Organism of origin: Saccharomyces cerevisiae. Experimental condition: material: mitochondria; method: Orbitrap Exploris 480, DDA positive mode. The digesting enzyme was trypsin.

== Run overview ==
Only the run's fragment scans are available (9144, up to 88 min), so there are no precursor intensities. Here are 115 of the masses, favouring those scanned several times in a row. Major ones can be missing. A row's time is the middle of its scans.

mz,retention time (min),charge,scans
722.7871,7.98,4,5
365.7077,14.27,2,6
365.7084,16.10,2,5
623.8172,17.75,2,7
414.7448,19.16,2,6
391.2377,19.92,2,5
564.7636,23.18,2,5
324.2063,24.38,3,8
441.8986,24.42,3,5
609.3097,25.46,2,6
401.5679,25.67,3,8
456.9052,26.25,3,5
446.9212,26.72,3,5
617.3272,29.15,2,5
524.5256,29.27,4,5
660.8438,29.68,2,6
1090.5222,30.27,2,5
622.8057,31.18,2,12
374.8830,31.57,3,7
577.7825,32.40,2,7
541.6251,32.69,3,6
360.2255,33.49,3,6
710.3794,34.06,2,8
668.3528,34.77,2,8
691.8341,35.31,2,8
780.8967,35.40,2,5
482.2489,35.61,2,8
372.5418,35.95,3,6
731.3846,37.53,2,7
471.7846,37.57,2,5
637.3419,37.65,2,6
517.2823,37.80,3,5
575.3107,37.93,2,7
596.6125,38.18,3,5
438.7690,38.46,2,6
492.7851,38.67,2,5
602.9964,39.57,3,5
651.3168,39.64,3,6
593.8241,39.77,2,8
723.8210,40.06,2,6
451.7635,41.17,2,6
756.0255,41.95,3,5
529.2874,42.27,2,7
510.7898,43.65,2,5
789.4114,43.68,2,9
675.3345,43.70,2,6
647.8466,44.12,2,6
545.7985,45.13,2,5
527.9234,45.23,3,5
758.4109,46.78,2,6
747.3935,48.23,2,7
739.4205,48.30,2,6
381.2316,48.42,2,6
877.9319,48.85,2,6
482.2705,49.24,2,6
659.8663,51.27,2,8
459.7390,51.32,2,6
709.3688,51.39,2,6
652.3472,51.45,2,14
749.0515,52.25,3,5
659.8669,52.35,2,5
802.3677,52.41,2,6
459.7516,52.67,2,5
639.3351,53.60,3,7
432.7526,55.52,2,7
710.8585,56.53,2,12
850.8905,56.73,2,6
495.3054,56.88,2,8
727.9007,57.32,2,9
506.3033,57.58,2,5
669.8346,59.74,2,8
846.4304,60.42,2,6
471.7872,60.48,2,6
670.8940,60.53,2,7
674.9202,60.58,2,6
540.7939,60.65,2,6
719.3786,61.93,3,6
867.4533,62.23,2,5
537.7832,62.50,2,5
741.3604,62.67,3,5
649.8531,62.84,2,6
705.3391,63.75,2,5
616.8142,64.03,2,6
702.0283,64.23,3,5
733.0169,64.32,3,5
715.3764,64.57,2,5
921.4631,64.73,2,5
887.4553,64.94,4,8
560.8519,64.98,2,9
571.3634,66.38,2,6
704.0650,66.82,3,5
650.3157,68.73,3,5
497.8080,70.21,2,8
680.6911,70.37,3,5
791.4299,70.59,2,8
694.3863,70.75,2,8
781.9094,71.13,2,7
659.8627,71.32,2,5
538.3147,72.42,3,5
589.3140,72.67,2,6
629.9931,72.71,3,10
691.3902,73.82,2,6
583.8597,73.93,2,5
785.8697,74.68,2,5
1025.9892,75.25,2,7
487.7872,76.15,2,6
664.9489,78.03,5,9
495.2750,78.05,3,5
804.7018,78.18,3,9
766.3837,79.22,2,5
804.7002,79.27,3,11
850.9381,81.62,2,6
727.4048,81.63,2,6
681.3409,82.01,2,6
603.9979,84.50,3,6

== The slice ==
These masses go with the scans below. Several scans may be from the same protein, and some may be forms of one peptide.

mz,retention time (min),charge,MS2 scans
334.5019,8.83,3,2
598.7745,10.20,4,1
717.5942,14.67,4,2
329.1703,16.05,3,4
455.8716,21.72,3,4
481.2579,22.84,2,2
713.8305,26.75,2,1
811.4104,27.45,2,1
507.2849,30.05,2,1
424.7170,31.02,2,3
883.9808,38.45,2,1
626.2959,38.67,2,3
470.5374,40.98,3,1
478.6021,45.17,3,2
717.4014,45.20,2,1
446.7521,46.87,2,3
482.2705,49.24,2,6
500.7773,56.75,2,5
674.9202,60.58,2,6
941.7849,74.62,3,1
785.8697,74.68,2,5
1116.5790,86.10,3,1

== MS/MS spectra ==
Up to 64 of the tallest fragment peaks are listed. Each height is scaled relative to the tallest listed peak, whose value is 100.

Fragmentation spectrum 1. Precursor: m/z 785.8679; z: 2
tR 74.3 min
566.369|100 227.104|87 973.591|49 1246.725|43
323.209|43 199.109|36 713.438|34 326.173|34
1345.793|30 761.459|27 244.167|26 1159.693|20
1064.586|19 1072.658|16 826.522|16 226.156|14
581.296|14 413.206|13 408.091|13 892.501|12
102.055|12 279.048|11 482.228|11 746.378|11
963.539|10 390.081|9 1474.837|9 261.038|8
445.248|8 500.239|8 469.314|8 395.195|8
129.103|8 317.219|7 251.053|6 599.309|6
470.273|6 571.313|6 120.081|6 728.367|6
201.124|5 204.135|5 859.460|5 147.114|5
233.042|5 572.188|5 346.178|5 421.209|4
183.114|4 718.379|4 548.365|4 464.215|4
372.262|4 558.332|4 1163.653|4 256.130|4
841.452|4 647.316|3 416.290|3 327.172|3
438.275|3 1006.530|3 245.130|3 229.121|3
Assignments: 147.114: y1, 204.135: y2, 317.219: y3, 416.290: y4, 761.459: y7, 892.501: y8, 963.539: y9, 1064.586: y10, 1163.653: y11, 279.048: b2, 408.091: b3, 129.103: y1-H2O, 261.038: b2-H2O, 390.081: b3-H2O, 102.055: a1, 251.053: a2, 120.081: imm(F)
Top hit: EC[+45.9877]EVTAMPTFVLGK
How sure: confident, 99%
Also possible: none
From: Thioredoxin-3, mitochondrial (TRX3, P25372)

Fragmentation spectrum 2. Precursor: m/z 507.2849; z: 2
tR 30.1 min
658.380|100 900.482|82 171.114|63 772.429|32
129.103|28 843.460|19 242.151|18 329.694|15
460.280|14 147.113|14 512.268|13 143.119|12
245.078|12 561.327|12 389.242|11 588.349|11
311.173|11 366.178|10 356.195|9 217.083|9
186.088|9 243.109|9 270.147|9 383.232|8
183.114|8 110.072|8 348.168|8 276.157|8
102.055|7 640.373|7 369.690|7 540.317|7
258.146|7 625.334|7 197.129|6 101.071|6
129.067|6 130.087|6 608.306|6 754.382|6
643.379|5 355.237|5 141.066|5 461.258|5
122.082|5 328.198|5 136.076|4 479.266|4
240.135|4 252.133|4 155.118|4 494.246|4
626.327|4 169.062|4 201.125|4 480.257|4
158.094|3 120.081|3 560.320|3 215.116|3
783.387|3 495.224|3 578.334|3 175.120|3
Assignments: 147.113: y1, 276.157: y2, 389.242: y3, 460.280: y4, 561.327: y5, 658.380: y6, 329.694: y6(2+), 772.429: y7, 843.460: y8, 900.482: y9, 171.114: b2, 242.151: b3, 356.195: b4, 625.334: b7, 129.103: y1-H2O, 130.087: y1-NH3, 258.146: y2-H2O, 640.373: y6-H2O, 608.306: b7-NH3, 143.119: a2, 328.198: a4, 101.071: GA-CO internal, 129.067: GA internal, 158.094: AN-CO internal, 186.088: AN internal, 243.109: GAN internal, 252.133: PTA-H2O internal, 270.147: PTA internal, 383.232: PTAL internal, 102.055: imm(E)
Top hit: IGANPTALEK
How sure: confident, 99%
Also possible: none
From: Thioredoxin-3, mitochondrial (TRX3, P25372)

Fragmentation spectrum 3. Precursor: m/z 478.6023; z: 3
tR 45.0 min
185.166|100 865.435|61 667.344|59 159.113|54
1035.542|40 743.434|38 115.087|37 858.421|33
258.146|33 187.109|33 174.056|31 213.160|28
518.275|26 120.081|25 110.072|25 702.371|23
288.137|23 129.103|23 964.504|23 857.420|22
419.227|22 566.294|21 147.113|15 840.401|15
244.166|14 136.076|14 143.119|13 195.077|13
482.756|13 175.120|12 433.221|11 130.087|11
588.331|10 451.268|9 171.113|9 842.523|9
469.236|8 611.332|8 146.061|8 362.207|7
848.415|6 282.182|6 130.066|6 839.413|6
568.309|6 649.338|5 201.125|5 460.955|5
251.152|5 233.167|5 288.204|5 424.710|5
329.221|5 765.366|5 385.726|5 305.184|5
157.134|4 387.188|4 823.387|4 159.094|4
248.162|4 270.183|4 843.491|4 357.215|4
Assignments: 175.120: y1, 288.204: y2, 451.268: y3, 588.331: y4, 702.371: y5, 865.435: y6, 433.221: y6(2+), 964.504: y7, 482.756: y7(2+), 1035.542: y8, 518.275: y8(2+), 213.160: b2, 848.415: y6-NH3, 424.710: y6-NH3(2+), 282.182: b3-H2O, 185.166: a2, 258.146: SVA internal, 270.183: VAV internal, 357.215: SVAV internal, 110.072: imm(H), 136.076: imm(Y)
Top hit: VLSVAVYNHYLR
How sure: confident, 99%
Also possible: none
From: ATP-dependent clpX-like chaperone, mitochondrial (MCX1, P38323)

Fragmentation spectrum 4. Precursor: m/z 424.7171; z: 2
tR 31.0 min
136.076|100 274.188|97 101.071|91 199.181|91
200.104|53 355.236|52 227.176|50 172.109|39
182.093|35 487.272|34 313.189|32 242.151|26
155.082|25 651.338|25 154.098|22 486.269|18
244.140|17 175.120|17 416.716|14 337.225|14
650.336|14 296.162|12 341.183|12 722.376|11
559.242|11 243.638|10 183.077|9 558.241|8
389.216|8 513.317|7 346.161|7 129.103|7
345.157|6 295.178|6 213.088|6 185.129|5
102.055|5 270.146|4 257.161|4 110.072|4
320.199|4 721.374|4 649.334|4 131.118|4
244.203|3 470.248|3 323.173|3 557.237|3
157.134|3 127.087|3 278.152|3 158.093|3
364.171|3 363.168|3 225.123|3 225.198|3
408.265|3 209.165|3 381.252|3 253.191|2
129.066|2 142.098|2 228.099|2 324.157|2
Assignments: 175.120: y1, 274.188: y2, 389.216: y3, 486.269: y4, 243.638: y4(2+), 649.334: y5, 200.104: b2, 363.168: b3, 158.093: y1-NH3, 257.161: y2-NH3, 182.093: b2-H2O, 183.077: b2-NH3, 345.157: b3-H2O, 557.237: b5-H2O, 101.071: a1, 172.109: a2, 213.088: PD internal, 136.076: imm(Y)
Top hit: QAYPDVR
How sure: confident, 98%
Also possible: none
From: Thioredoxin-3, mitochondrial (TRX3, P25372)

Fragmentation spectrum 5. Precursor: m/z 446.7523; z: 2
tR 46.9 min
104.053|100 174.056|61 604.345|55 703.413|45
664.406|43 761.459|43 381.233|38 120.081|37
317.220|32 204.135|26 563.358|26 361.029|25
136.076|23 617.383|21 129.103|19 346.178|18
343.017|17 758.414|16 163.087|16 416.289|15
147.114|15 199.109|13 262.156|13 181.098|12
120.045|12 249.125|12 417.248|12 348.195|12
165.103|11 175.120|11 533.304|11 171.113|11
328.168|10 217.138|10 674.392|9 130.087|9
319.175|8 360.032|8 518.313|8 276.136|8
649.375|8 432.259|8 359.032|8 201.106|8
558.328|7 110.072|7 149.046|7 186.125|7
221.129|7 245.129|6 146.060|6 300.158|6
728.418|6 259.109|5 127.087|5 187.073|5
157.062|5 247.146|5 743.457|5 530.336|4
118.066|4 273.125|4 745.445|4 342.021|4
Relative to scan 1, the neutral mass is about 678.23 Da lighter. Shared peaks include scan 1's y1, y2, y3, y4 and y7.
Assignments: 147.114: y1, 204.135: y2, 317.220: y3, 416.289: y4, 563.358: y5, 664.406: y6, 761.459: y7, 381.233: y7(2+), 129.103: y1-H2O, 130.087: y1-NH3, 186.125: y2-H2O, 201.106: a2, 328.168: PTF-H2O internal, 346.178: PTF internal, 348.195: TFV internal, 558.328: PTFVL internal, 104.053: imm(M), 120.081: imm(F)
Top hit: MPTFVLGK
How sure: confident, 99%
Also possible: none
From: Thioredoxin-3, mitochondrial (TRX3, P25372)

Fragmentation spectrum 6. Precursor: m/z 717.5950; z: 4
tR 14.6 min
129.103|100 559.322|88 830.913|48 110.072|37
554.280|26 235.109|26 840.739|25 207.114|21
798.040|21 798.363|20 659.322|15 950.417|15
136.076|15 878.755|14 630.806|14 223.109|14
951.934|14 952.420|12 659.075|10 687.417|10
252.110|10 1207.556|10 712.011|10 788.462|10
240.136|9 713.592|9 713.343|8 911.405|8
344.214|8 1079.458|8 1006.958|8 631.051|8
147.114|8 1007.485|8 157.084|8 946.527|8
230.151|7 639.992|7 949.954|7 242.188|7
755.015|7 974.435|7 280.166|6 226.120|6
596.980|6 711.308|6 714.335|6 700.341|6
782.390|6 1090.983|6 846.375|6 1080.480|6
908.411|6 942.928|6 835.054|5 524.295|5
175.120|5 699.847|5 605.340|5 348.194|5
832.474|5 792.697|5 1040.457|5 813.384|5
Assignments: 175.120: y1, 559.322: y5, 280.166: y5(2+), 687.417: y6, 344.214: y6(2+), 788.462: y7, 946.527: y9, 524.295: y10(2+), 782.390: y15(2+), 830.913: y16(2+), 554.280: y16(3+), 596.980: y17(3+), 639.992: y18(3+), 755.015: y21(3+), 798.040: y22(3+), 840.739: y23(3+), 630.806: y23(4+), 659.075: y24(4+), 235.109: b2, 348.194: b3, 605.340: b5, 950.417: b8, 1079.458: b9, 1207.556: b10, 846.375: b15(2+), 1040.457: b19(2+), 1090.983: b20(2+), 952.420: b17-H2O(2+), 207.114: a2, 713.343: parent-NH3(4+), 226.120: PQ internal, 230.151: TK internal, 242.188: IK internal, 136.076: imm(Y), 631.051: y23(4+) iso1, 659.322: y24(4+) iso1, 713.592: parent-NH3(4+) iso1
Top hit: AYIKEDDDEKPQSGDETSATKPLSSR
How sure: confident, 99%
Also possible: none
From: Glutathione transferase 3 (GTT3, P39996)

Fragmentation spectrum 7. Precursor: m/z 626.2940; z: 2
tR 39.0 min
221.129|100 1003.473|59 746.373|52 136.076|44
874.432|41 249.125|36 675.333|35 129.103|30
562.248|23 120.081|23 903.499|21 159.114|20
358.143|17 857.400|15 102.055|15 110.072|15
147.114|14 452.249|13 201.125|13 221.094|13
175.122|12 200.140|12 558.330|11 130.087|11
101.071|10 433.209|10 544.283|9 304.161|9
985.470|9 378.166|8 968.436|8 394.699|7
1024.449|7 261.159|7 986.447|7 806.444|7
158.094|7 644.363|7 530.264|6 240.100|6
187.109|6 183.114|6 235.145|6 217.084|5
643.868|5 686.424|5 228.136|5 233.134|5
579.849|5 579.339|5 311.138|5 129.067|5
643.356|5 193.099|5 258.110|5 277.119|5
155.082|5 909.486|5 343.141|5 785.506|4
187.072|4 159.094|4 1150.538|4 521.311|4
Assignments: 175.122: y1, 304.161: y2, 433.209: y3, 562.248: y4, 675.333: y5, 746.373: y6, 874.432: y7, 1003.473: y8, 1150.538: y9, 249.125: b2, 378.166: b3, 158.094: y1-NH3, 857.400: y7-NH3, 985.470: y8-H2O, 986.447: y8-NH3, 221.129: a2, 240.100: EQ-H2O internal, 258.110: EQ internal, 277.119: FE internal, 101.071: imm(Q), 102.055: imm(E), 120.081: imm(F)
Top hit: TFEQALEEER
How sure: confident, 99%
Also possible: none
From: Mitochondrial translation factor 2 (MTF2, P10849)

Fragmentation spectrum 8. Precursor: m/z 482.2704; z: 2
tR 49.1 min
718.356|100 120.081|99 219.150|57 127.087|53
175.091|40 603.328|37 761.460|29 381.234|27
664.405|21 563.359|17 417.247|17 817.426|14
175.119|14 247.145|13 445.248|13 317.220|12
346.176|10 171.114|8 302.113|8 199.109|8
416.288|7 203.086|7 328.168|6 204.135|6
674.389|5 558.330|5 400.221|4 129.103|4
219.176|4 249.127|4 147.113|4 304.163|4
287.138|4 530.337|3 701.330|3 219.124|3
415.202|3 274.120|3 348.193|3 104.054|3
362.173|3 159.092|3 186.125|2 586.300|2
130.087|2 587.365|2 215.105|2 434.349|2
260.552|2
Relative to scan 5, this peptide measures about 71.04 Da heavier. Recurring here: scan 5's y1, y2, y3, y4, y5, y6, y7 and y7(2+).
Assignments: 147.113: y1, 204.135: y2, 317.220: y3, 416.288: y4, 563.359: y5, 664.405: y6, 761.460: y7, 381.234: y7(2+), 203.086: b2, 817.426: b8, 129.103: y1-H2O, 130.087: y1-NH3, 186.125: y2-H2O, 175.091: a2, 171.114: LG internal, 199.109: PT internal, 219.150: FV-CO internal, 247.145: FV internal, 249.127: TF internal, 328.168: PTF-H2O internal, 346.176: PTF internal, 348.193: TFV internal, 445.248: PTFV internal, 558.330: PTFVL internal, 104.054: imm(M), 120.081: imm(F)
Top hit: AMPTFVLGK
How sure: confident, 99%
Also possible: none
From: Thioredoxin-3, mitochondrial (TRX3, P25372)

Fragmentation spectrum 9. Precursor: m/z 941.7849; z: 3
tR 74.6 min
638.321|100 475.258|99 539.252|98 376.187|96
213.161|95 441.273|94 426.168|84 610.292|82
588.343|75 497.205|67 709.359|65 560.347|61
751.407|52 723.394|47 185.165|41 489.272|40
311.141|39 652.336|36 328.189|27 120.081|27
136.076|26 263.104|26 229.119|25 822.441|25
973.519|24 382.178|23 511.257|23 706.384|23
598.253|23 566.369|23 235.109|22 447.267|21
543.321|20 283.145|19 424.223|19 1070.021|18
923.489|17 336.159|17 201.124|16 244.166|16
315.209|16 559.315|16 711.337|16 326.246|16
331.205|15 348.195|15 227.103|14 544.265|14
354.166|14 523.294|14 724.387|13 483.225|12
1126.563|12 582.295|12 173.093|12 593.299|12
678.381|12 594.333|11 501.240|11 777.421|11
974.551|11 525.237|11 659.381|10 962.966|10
Assignments: 244.166: y2, 973.519: y9, 962.966: y17(2+), 1070.021: y19(2+), 1126.563: y20(2+), 229.119: b2, 328.189: y3-NH3, 201.124: a2, 120.081: imm(F)
Top hit: VEDDLLDVFNSSMEQKPVNFNGTPK
How sure: fairly confident, 90%
Also possible: none
From: Small ribosomal subunit protein mS46 (RSM28, Q03430)

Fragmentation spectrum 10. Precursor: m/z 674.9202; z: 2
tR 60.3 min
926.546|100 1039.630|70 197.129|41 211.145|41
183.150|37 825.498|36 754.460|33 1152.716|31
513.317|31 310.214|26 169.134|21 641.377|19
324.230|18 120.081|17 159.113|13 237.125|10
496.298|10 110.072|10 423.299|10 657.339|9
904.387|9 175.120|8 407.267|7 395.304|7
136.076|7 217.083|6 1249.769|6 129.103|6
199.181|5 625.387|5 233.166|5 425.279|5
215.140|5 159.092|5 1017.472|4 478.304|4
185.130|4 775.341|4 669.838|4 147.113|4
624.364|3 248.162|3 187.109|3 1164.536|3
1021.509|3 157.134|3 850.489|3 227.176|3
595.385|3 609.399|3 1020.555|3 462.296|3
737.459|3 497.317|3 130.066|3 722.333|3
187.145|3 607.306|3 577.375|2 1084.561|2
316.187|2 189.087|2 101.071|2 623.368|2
Assignments: 175.120: y1, 513.317: y4, 641.377: y5, 754.460: y6, 825.498: y7, 926.546: y8, 1039.630: y9, 1152.716: y10, 1249.769: y11, 625.387: y11(2+), 197.129: b2, 310.214: b3, 423.299: b4, 595.385: b6, 577.375: b6-H2O, 169.134: a2, 395.304: a4, 157.134: AL-CO internal, 183.150: PI-CO internal, 185.130: AL internal, 187.145: IT-CO internal, 199.181: II-CO internal, 211.145: PI internal, 215.140: IT internal, 227.176: II internal, 324.230: PII internal, 425.279: PIIT internal, 609.399: PIITAL internal, 101.071: imm(Q)
Top hit: VPIITALQPLQR
How sure: confident, 99%
Also possible: none
From: ATP-dependent clpX-like chaperone, mitochondrial (MCX1, P38323)

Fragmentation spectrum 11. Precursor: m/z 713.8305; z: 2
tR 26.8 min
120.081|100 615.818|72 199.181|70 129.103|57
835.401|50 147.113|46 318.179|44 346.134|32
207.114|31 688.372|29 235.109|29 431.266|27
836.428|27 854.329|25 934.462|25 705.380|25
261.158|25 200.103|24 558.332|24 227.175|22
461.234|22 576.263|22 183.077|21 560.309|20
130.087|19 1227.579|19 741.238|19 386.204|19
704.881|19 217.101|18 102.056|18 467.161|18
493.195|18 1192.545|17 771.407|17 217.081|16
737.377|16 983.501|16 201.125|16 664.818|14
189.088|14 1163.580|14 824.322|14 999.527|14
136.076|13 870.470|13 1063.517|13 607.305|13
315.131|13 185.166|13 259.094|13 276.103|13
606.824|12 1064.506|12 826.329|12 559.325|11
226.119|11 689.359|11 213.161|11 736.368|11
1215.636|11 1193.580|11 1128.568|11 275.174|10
Assignments: 147.113: y1, 261.158: y2, 318.179: y3, 431.266: y4, 560.309: y5, 688.372: y6, 835.401: y7, 934.462: y8, 1063.517: y9, 1192.545: y10, 235.109: b2, 493.195: b4, 129.103: y1-H2O, 130.087: y1-NH3, 771.407: y7-CH4SO, 870.470: y8-CH4SO, 217.101: b2-H2O, 346.134: b3-H2O, 207.114: a2, 102.056: imm(E), 120.081: imm(F)
Top hit: FSEEVM[+15.9949]QEIGNK
How sure: confident, 99%
Also possible: none
From: Mitochondrial translation factor 2 (MTF2, P10849)

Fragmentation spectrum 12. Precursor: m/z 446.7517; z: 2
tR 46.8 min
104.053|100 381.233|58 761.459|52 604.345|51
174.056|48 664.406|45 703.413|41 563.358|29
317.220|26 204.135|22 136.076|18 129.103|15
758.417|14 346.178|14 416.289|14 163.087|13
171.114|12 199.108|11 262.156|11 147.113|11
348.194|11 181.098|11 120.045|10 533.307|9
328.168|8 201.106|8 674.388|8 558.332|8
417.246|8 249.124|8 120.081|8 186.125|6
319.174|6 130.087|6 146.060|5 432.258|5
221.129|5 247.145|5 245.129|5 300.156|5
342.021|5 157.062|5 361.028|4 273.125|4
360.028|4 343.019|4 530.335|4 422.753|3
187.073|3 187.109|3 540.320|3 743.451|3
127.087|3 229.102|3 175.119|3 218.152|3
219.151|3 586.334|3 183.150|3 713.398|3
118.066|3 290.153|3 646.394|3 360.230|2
Same precursor as scan 5 and at about the same time. Shared peaks include scan 5's y1, y2, y3, y4, y5, y6, y7 and y7(2+).
Assignments: 147.113: y1, 204.135: y2, 317.220: y3, 416.289: y4, 563.358: y5, 664.406: y6, 761.459: y7, 381.233: y7(2+), 229.102: b2, 129.103: y1-H2O, 130.087: y1-NH3, 186.125: y2-H2O, 187.109: y2-NH3, 646.394: y6-H2O, 743.451: y7-H2O, 201.106: a2, 171.114: LG internal, 181.098: PT-H2O internal, 199.108: PT internal, 219.151: FV-CO internal, 221.129: TF-CO internal, 247.145: FV internal, 249.124: TF internal, 328.168: PTF-H2O internal, 346.178: PTF internal, 348.194: TFV internal, 360.230: FVL internal, 558.332: PTFVL internal, 104.053: imm(M), 120.081: imm(F)
Top hit: MPTFVLGK
How sure: confident, 99%
Also possible: none
From: Thioredoxin-3, mitochondrial (TRX3, P25372)

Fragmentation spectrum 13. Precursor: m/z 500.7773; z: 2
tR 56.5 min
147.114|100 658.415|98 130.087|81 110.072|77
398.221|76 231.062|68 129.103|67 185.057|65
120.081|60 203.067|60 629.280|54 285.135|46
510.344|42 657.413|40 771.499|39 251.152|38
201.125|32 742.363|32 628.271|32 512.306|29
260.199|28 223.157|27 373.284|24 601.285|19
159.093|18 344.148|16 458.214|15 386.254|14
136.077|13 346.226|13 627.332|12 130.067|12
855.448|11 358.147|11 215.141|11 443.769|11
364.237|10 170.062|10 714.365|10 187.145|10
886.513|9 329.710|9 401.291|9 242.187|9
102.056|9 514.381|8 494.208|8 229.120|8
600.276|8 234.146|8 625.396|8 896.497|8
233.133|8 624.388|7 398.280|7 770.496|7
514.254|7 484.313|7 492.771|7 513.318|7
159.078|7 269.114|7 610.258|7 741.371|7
Assignments: 147.114: y1, 260.199: y2, 373.284: y3, 510.344: y4, 657.413: y5, 770.496: y6, 231.062: b2, 344.148: b3, 628.271: b5, 741.371: b6, 129.103: y1-H2O, 130.087: y1-NH3, 242.187: y2-H2O, 610.258: b5-H2O, 203.067: a2, 201.125: DL-CO internal, 223.157: HI-CO internal, 229.120: DL internal, 251.152: HI internal, 285.135: FH internal, 364.237: HIL internal, 398.221: LFH internal, 110.072: imm(H), 120.081: imm(F)
Top hit: DDLFHILK
How sure: confident, 99%
Also possible: none
From: ATP-dependent clpX-like chaperone, mitochondrial (MCX1, P38323)

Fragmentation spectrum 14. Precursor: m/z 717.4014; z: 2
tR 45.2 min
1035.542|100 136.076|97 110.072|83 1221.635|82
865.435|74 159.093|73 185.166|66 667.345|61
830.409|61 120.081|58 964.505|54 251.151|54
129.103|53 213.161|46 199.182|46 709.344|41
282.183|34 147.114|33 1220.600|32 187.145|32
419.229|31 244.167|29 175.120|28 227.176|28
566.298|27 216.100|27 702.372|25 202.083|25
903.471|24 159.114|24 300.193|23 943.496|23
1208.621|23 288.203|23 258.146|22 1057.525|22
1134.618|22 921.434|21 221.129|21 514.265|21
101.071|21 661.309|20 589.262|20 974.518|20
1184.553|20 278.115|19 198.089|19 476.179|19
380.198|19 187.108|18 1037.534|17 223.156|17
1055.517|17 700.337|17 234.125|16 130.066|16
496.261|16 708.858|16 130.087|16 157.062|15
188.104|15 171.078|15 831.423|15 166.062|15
The same neutral mass as scan 3, in a different charge state and at about the same time. Shared peaks include that scan's b2, y1, y2, y5, y6, y7 and y8.
Assignments: 175.120: y1, 288.203: y2, 702.372: y5, 865.435: y6, 964.505: y7, 1035.542: y8, 1134.618: y9, 1221.635: y10, 213.161: b2, 300.193: b3, 282.183: b3-H2O, 185.166: a2, 258.146: SVA internal, 110.072: imm(H), 136.076: imm(Y)
Top hit: VLSVAVYNHYLR
How sure: confident, 99%
Also possible: none
From: ATP-dependent clpX-like chaperone, mitochondrial (MCX1, P38323)

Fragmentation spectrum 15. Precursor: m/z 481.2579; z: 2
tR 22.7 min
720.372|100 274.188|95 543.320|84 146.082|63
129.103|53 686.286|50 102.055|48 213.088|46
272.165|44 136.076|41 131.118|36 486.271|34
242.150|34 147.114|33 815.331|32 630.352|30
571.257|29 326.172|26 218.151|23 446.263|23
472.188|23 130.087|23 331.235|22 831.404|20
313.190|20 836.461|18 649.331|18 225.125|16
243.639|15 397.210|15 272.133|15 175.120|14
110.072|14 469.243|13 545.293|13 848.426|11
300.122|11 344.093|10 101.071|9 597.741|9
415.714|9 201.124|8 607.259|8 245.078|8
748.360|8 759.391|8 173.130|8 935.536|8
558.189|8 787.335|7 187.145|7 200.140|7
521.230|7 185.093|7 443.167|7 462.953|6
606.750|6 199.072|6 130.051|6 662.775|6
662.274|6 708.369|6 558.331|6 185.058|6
Against scan 4, the neutral mass is about 113.08 Da heavier. Recurring here: scan 4's y1, y2, y4, y4(2+) and y5. Moved by the same mass: scan 4's b2 to 313.190 (b3 here).
Assignments: 175.120: y1, 274.188: y2, 486.271: y4, 243.639: y4(2+), 649.331: y5, 720.372: y6, 848.426: y7, 242.150: b2, 313.190: b3, 469.243: y4-NH3, 831.404: y7-NH3, 415.714: y7-H2O(2+), 225.125: b2-NH3, 101.071: imm(Q), 136.076: imm(Y)
Top hit: IQAYPDVR
How sure: confident, 99%
Also possible: none
From: Thioredoxin-3, mitochondrial (TRX3, P25372)

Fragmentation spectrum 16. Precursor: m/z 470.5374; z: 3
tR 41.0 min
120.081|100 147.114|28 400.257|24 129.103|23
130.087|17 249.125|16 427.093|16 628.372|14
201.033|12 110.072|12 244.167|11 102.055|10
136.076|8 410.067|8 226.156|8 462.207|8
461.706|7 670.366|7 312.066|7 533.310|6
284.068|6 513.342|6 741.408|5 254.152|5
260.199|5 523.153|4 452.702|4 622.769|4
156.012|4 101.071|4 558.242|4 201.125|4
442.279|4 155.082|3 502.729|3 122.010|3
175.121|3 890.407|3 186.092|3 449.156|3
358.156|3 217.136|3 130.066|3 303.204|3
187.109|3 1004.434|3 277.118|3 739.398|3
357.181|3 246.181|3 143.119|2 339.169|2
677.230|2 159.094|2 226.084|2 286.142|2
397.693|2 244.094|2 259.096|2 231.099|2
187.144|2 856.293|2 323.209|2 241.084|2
Assignments: 147.114: y1, 260.199: y2, 533.310: y4, 670.366: y5, 741.408: y6, 890.407: y7, 1004.434: y8, 502.729: y8(2+), 277.118: b2, 129.103: y1-H2O, 130.087: y1-NH3, 558.242: y9-H2O(2+), 622.769: y10-H2O(2+), 249.125: a2, 226.084: EN-H2O internal, 231.099: EE-CO internal, 241.084: EE-H2O internal, 244.094: EN internal, 259.096: EE internal, 102.055: imm(E), 110.072: imm(H), 120.081: imm(F), 159.094: imm(W)
Top hit: FEENC[+45.9877]AHSWIK
How sure: confident, 99%
Also possible: none
From: Cytochrome c oxidase assembly factor 6 (COA6, Q3E846)

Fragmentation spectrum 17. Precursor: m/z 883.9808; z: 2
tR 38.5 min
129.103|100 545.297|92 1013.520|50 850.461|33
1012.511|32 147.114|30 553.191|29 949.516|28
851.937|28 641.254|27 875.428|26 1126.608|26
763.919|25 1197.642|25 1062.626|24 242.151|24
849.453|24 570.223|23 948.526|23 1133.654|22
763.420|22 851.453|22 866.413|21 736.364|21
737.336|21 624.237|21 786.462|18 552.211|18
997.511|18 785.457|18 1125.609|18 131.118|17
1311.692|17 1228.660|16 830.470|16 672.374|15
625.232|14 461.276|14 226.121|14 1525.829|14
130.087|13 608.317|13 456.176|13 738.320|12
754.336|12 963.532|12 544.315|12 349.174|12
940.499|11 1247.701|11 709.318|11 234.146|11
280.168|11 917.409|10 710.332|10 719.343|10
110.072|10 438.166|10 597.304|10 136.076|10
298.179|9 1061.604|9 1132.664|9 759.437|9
Assignments: 147.114: y1, 234.146: y2, 349.174: y3, 545.297: y5, 830.470: y8, 1228.660: y12, 1525.829: y15, 763.420: y15(2+), 242.151: b2, 129.103: y1-H2O, 130.087: y1-NH3, 763.919: y15(2+) iso1
Top hit: IQPTVGQNVATIPVDSK
How sure: fairly confident, 90%
Also possible: none
From: ADP-ribosylation factor-like protein 3 (ARL3, Q02804)

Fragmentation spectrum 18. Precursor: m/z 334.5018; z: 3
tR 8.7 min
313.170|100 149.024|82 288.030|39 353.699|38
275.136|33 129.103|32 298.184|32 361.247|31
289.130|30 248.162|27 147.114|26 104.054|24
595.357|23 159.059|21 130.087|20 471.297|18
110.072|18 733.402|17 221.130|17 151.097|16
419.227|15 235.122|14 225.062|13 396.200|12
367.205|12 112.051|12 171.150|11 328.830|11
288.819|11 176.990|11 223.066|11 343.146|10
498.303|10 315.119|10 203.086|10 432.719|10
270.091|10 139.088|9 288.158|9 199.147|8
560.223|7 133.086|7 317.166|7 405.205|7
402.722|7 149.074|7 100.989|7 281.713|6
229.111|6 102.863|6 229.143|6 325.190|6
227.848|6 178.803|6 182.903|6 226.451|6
Assignments: 147.114: y1, 248.162: y2, 361.247: y3, 498.303: y4, 595.357: y5, 298.184: y5(2+), 129.103: y1-H2O, 130.087: y1-NH3, 353.699: y6-NH3(2+), 343.146: b3-CH4SO, 313.170: parent-CH4SO(3+), 328.830: parent-NH3(3+), 104.054: imm(M), 110.072: imm(H)
Top hit: M[+15.9949]MQPHLTK
How sure: leaning, 65%
Also possible: MM[+15.9949]QPHLTK (doubtful, 30%)
The site of the modification is ambiguous.
From: Thioredoxin-3, mitochondrial (TRX3, P25372)

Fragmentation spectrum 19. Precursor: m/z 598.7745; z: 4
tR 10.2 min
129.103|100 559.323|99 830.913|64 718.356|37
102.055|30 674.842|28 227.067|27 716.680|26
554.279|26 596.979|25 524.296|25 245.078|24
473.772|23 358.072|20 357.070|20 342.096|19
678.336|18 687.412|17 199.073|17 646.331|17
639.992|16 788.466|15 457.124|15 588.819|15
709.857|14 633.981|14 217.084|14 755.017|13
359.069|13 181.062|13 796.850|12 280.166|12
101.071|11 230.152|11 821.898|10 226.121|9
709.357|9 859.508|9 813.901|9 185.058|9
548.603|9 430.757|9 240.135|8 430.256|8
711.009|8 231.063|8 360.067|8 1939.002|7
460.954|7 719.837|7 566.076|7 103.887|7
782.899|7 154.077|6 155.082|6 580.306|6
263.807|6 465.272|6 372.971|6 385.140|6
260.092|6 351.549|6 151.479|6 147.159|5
Against scan 6, the neutral mass is about 475.28 Da lighter. Shared peaks include that scan's y6, y7, y10(2+), y16(2+), y16(3+), y17(3+), y18(3+) and y21(3+).
Assignments: 559.323: y5, 280.166: y5(2+), 687.412: y6, 788.466: y7, 859.508: y8, 430.256: y8(2+), 473.772: y9(2+), 524.296: y10(2+), 588.819: y11(2+), 646.331: y12(2+), 674.842: y13(2+), 718.356: y14(2+), 830.913: y16(2+), 554.279: y16(3+), 596.979: y17(3+), 639.992: y18(3+), 678.336: y19(3+), 716.680: y20(3+), 755.017: y21(3+), 245.078: b2, 580.306: y11-NH3(2+), 709.357: y14-H2O(2+), 227.067: b2-H2O, 342.096: b3-H2O, 457.124: b4-H2O, 102.055: a1, 217.084: a2, 226.121: PQ internal, 230.152: TK internal, 231.063: DD internal, 260.092: SGD internal, 101.071: imm(Q), 430.757: y8(2+) iso1, 709.857: y14-H2O(2+) iso1
Top hit: EDDDEKPQSGDETSATKPLSSR
How sure: confident, 99%
Also possible: none
From: Glutathione transferase 3 (GTT3, P39996)

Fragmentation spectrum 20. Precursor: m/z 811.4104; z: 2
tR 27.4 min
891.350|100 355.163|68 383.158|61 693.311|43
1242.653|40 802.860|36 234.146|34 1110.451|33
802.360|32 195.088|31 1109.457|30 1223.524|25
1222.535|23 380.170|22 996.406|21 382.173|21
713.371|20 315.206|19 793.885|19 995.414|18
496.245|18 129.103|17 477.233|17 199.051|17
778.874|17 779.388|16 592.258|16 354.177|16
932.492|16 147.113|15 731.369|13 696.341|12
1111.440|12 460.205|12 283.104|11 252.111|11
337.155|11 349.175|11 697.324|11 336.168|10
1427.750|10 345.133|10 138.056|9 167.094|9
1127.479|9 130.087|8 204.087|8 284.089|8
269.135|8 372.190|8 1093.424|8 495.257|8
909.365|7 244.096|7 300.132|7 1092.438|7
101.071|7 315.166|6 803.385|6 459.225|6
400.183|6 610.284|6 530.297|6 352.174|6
Assignments: 147.113: y1, 315.206: y3, 530.297: y6, 932.492: y10, 1242.653: y13, 1427.750: y15, 195.088: b2, 252.111: b3, 380.170: b4, 129.103: y1-H2O, 130.087: y1-NH3, 610.284: b13-NH3(2+), 167.094: a2, 352.174: a4, 101.071: imm(Q)
Top hit: GHGQPNVGTMLGSAPAK
How sure: fairly confident, 90%
Also possible: none
From: Large ribosomal subunit protein uL11m (MRPL19, P53875)

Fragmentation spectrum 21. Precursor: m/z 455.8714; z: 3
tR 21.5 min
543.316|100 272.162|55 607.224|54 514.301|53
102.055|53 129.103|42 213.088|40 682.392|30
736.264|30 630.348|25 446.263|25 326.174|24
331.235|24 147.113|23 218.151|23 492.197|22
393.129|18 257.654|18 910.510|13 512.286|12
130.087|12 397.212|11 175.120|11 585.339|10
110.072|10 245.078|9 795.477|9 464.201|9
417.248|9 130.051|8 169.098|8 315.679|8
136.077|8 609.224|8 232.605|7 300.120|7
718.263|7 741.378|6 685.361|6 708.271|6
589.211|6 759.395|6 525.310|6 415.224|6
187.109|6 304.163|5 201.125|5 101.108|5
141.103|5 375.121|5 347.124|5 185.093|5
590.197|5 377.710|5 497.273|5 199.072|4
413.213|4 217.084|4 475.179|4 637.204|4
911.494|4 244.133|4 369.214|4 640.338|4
Assignments: 147.113: y1, 218.151: y2, 331.235: y3, 446.263: y4, 543.316: y5, 272.162: y5(2+), 630.348: y6, 315.679: y6(2+), 759.395: y7, 393.129: b3, 492.197: b4, 607.224: b5, 736.264: b6, 129.103: y1-H2O, 130.087: y1-NH3, 201.125: y2-NH3, 525.310: y5-H2O, 741.378: y7-H2O, 375.121: b3-H2O, 589.211: b5-H2O, 590.197: b5-NH3, 718.263: b6-H2O, 101.108: a1, 464.201: a4, 708.271: a6, 185.093: SP internal, 199.072: ES-H2O internal, 213.088: PD internal, 217.084: ES internal, 245.078: DE internal, 300.120: SPD internal, 326.174: PDI internal, 397.212: PDIA internal, 102.055: imm(E)
Top hit: KC[+45.9877]DVDESPDIAK
How sure: confident, 99%
Also possible: none
From: Thioredoxin-3, mitochondrial (TRX3, P25372)

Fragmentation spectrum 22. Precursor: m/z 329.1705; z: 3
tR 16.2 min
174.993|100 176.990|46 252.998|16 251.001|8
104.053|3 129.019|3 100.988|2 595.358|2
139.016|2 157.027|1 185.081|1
Assignments: 595.358: y5, 104.053: imm(M)
Top hit: MMQPHLTK
How sure: tentative, 55%
Also possible: none of these (tentative, 45%)
From: Thioredoxin-3, mitochondrial (TRX3, P25372), if the peptide is right

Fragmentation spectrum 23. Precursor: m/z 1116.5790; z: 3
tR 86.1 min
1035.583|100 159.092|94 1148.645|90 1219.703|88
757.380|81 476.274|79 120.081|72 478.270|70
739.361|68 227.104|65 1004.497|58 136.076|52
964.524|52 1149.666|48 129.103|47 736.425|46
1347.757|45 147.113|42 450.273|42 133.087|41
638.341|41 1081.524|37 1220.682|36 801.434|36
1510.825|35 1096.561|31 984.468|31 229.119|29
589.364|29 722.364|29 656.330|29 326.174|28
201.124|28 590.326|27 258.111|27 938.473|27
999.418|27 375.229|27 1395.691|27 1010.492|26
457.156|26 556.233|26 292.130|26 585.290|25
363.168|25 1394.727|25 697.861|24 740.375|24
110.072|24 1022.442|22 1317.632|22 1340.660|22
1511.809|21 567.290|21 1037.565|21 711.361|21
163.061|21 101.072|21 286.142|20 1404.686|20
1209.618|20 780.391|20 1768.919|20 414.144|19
Assignments: 147.113: y1, 375.229: y3, 476.274: y4, 589.364: y5, 736.425: y6, 1035.583: y9, 1148.645: y10, 1219.703: y11, 1347.757: y12, 1510.825: y13, 229.119: b2, 585.290: b6, 656.330: b7, 757.380: b8, 1096.561: b11, 1394.727: b14, 129.103: y1-H2O, 1004.497: y18-NH3(2+), 567.290: b6-H2O, 739.361: b8-H2O, 201.124: a2, 227.104: PE internal, 258.111: DAA internal, 286.142: LGD internal, 292.130: YQ internal, 363.168: AYQ internal, 101.072: imm(Q), 120.081: imm(F), 136.076: imm(Y), 159.092: imm(W)
Top hit: EVLGDAATPEIINAWGEAYQAIADIFITVEK
How sure: fairly confident, 90%
Also possible: none
From: Flavohemoprotein (YHB1, P39676)

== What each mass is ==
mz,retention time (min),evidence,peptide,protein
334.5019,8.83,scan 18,M[+15.9949]MQPHLTK (site uncertain),TRX3
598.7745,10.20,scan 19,EDDDEKPQSGDETSATKPLSSR,GTT3
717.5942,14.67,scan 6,AYIKEDDDEKPQSGDETSATKPLSSR,GTT3
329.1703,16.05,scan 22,MMQPHLTK (uncertain),"TRX3, if the peptide is right"
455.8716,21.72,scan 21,KC[+45.9877]DVDESPDIAK,TRX3
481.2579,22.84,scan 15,IQAYPDVR,TRX3
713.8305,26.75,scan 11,FSEEVM[+15.9949]QEIGNK,MTF2
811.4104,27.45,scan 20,GHGQPNVGTMLGSAPAK,MRPL19
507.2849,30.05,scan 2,IGANPTALEK,TRX3
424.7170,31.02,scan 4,QAYPDVR,TRX3
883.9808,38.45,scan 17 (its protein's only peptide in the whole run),IQPTVGQNVATIPVDSK,ARL3 (rests on one peptide)
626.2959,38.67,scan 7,TFEQALEEER,MTF2
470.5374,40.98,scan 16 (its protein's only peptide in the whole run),FEENC[+45.9877]AHSWIK,COA6 (rests on one peptide)
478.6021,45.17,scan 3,VLSVAVYNHYLR,MCX1
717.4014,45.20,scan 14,VLSVAVYNHYLR,MCX1
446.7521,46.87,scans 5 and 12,MPTFVLGK,TRX3
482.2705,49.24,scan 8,AMPTFVLGK,TRX3
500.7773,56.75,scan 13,DDLFHILK,MCX1
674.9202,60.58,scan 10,VPIITALQPLQR,MCX1
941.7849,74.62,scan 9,VEDDLLDVFNSSMEQKPVNFNGTPK,RSM28
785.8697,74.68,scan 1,EC[+45.9877]EVTAMPTFVLGK,TRX3
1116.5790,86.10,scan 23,EVLGDAATPEIINAWGEAYQAIADIFITVEK,YHB1

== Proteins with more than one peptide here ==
- Scans 1, 2, 4, 5, 8, 12, 15, 18 and 21: 8 peptides of Thioredoxin-3, mitochondrial (TRX3, P25372). These scans cover residues 60-67, 69-76, 79-104 and 113-122 of its 127 residues. Scan 22 may belong here too.
- Scans 3, 10, 13 and 14: 3 peptides of ATP-dependent clpX-like chaperone, mitochondrial (MCX1, P38323). These scans cover residues 59-70 and 363-382 of its 520 residues.
- Scans 6 and 19: 2 peptides of Glutathione transferase 3 (GTT3, P39996). These scans cover residues 104-129 of its 337 residues.
- Scans 7 and 11: 2 peptides of Mitochondrial translation factor 2 (MTF2, P10849). These scans cover residues 45-54 and 193-204 of its 440 residues.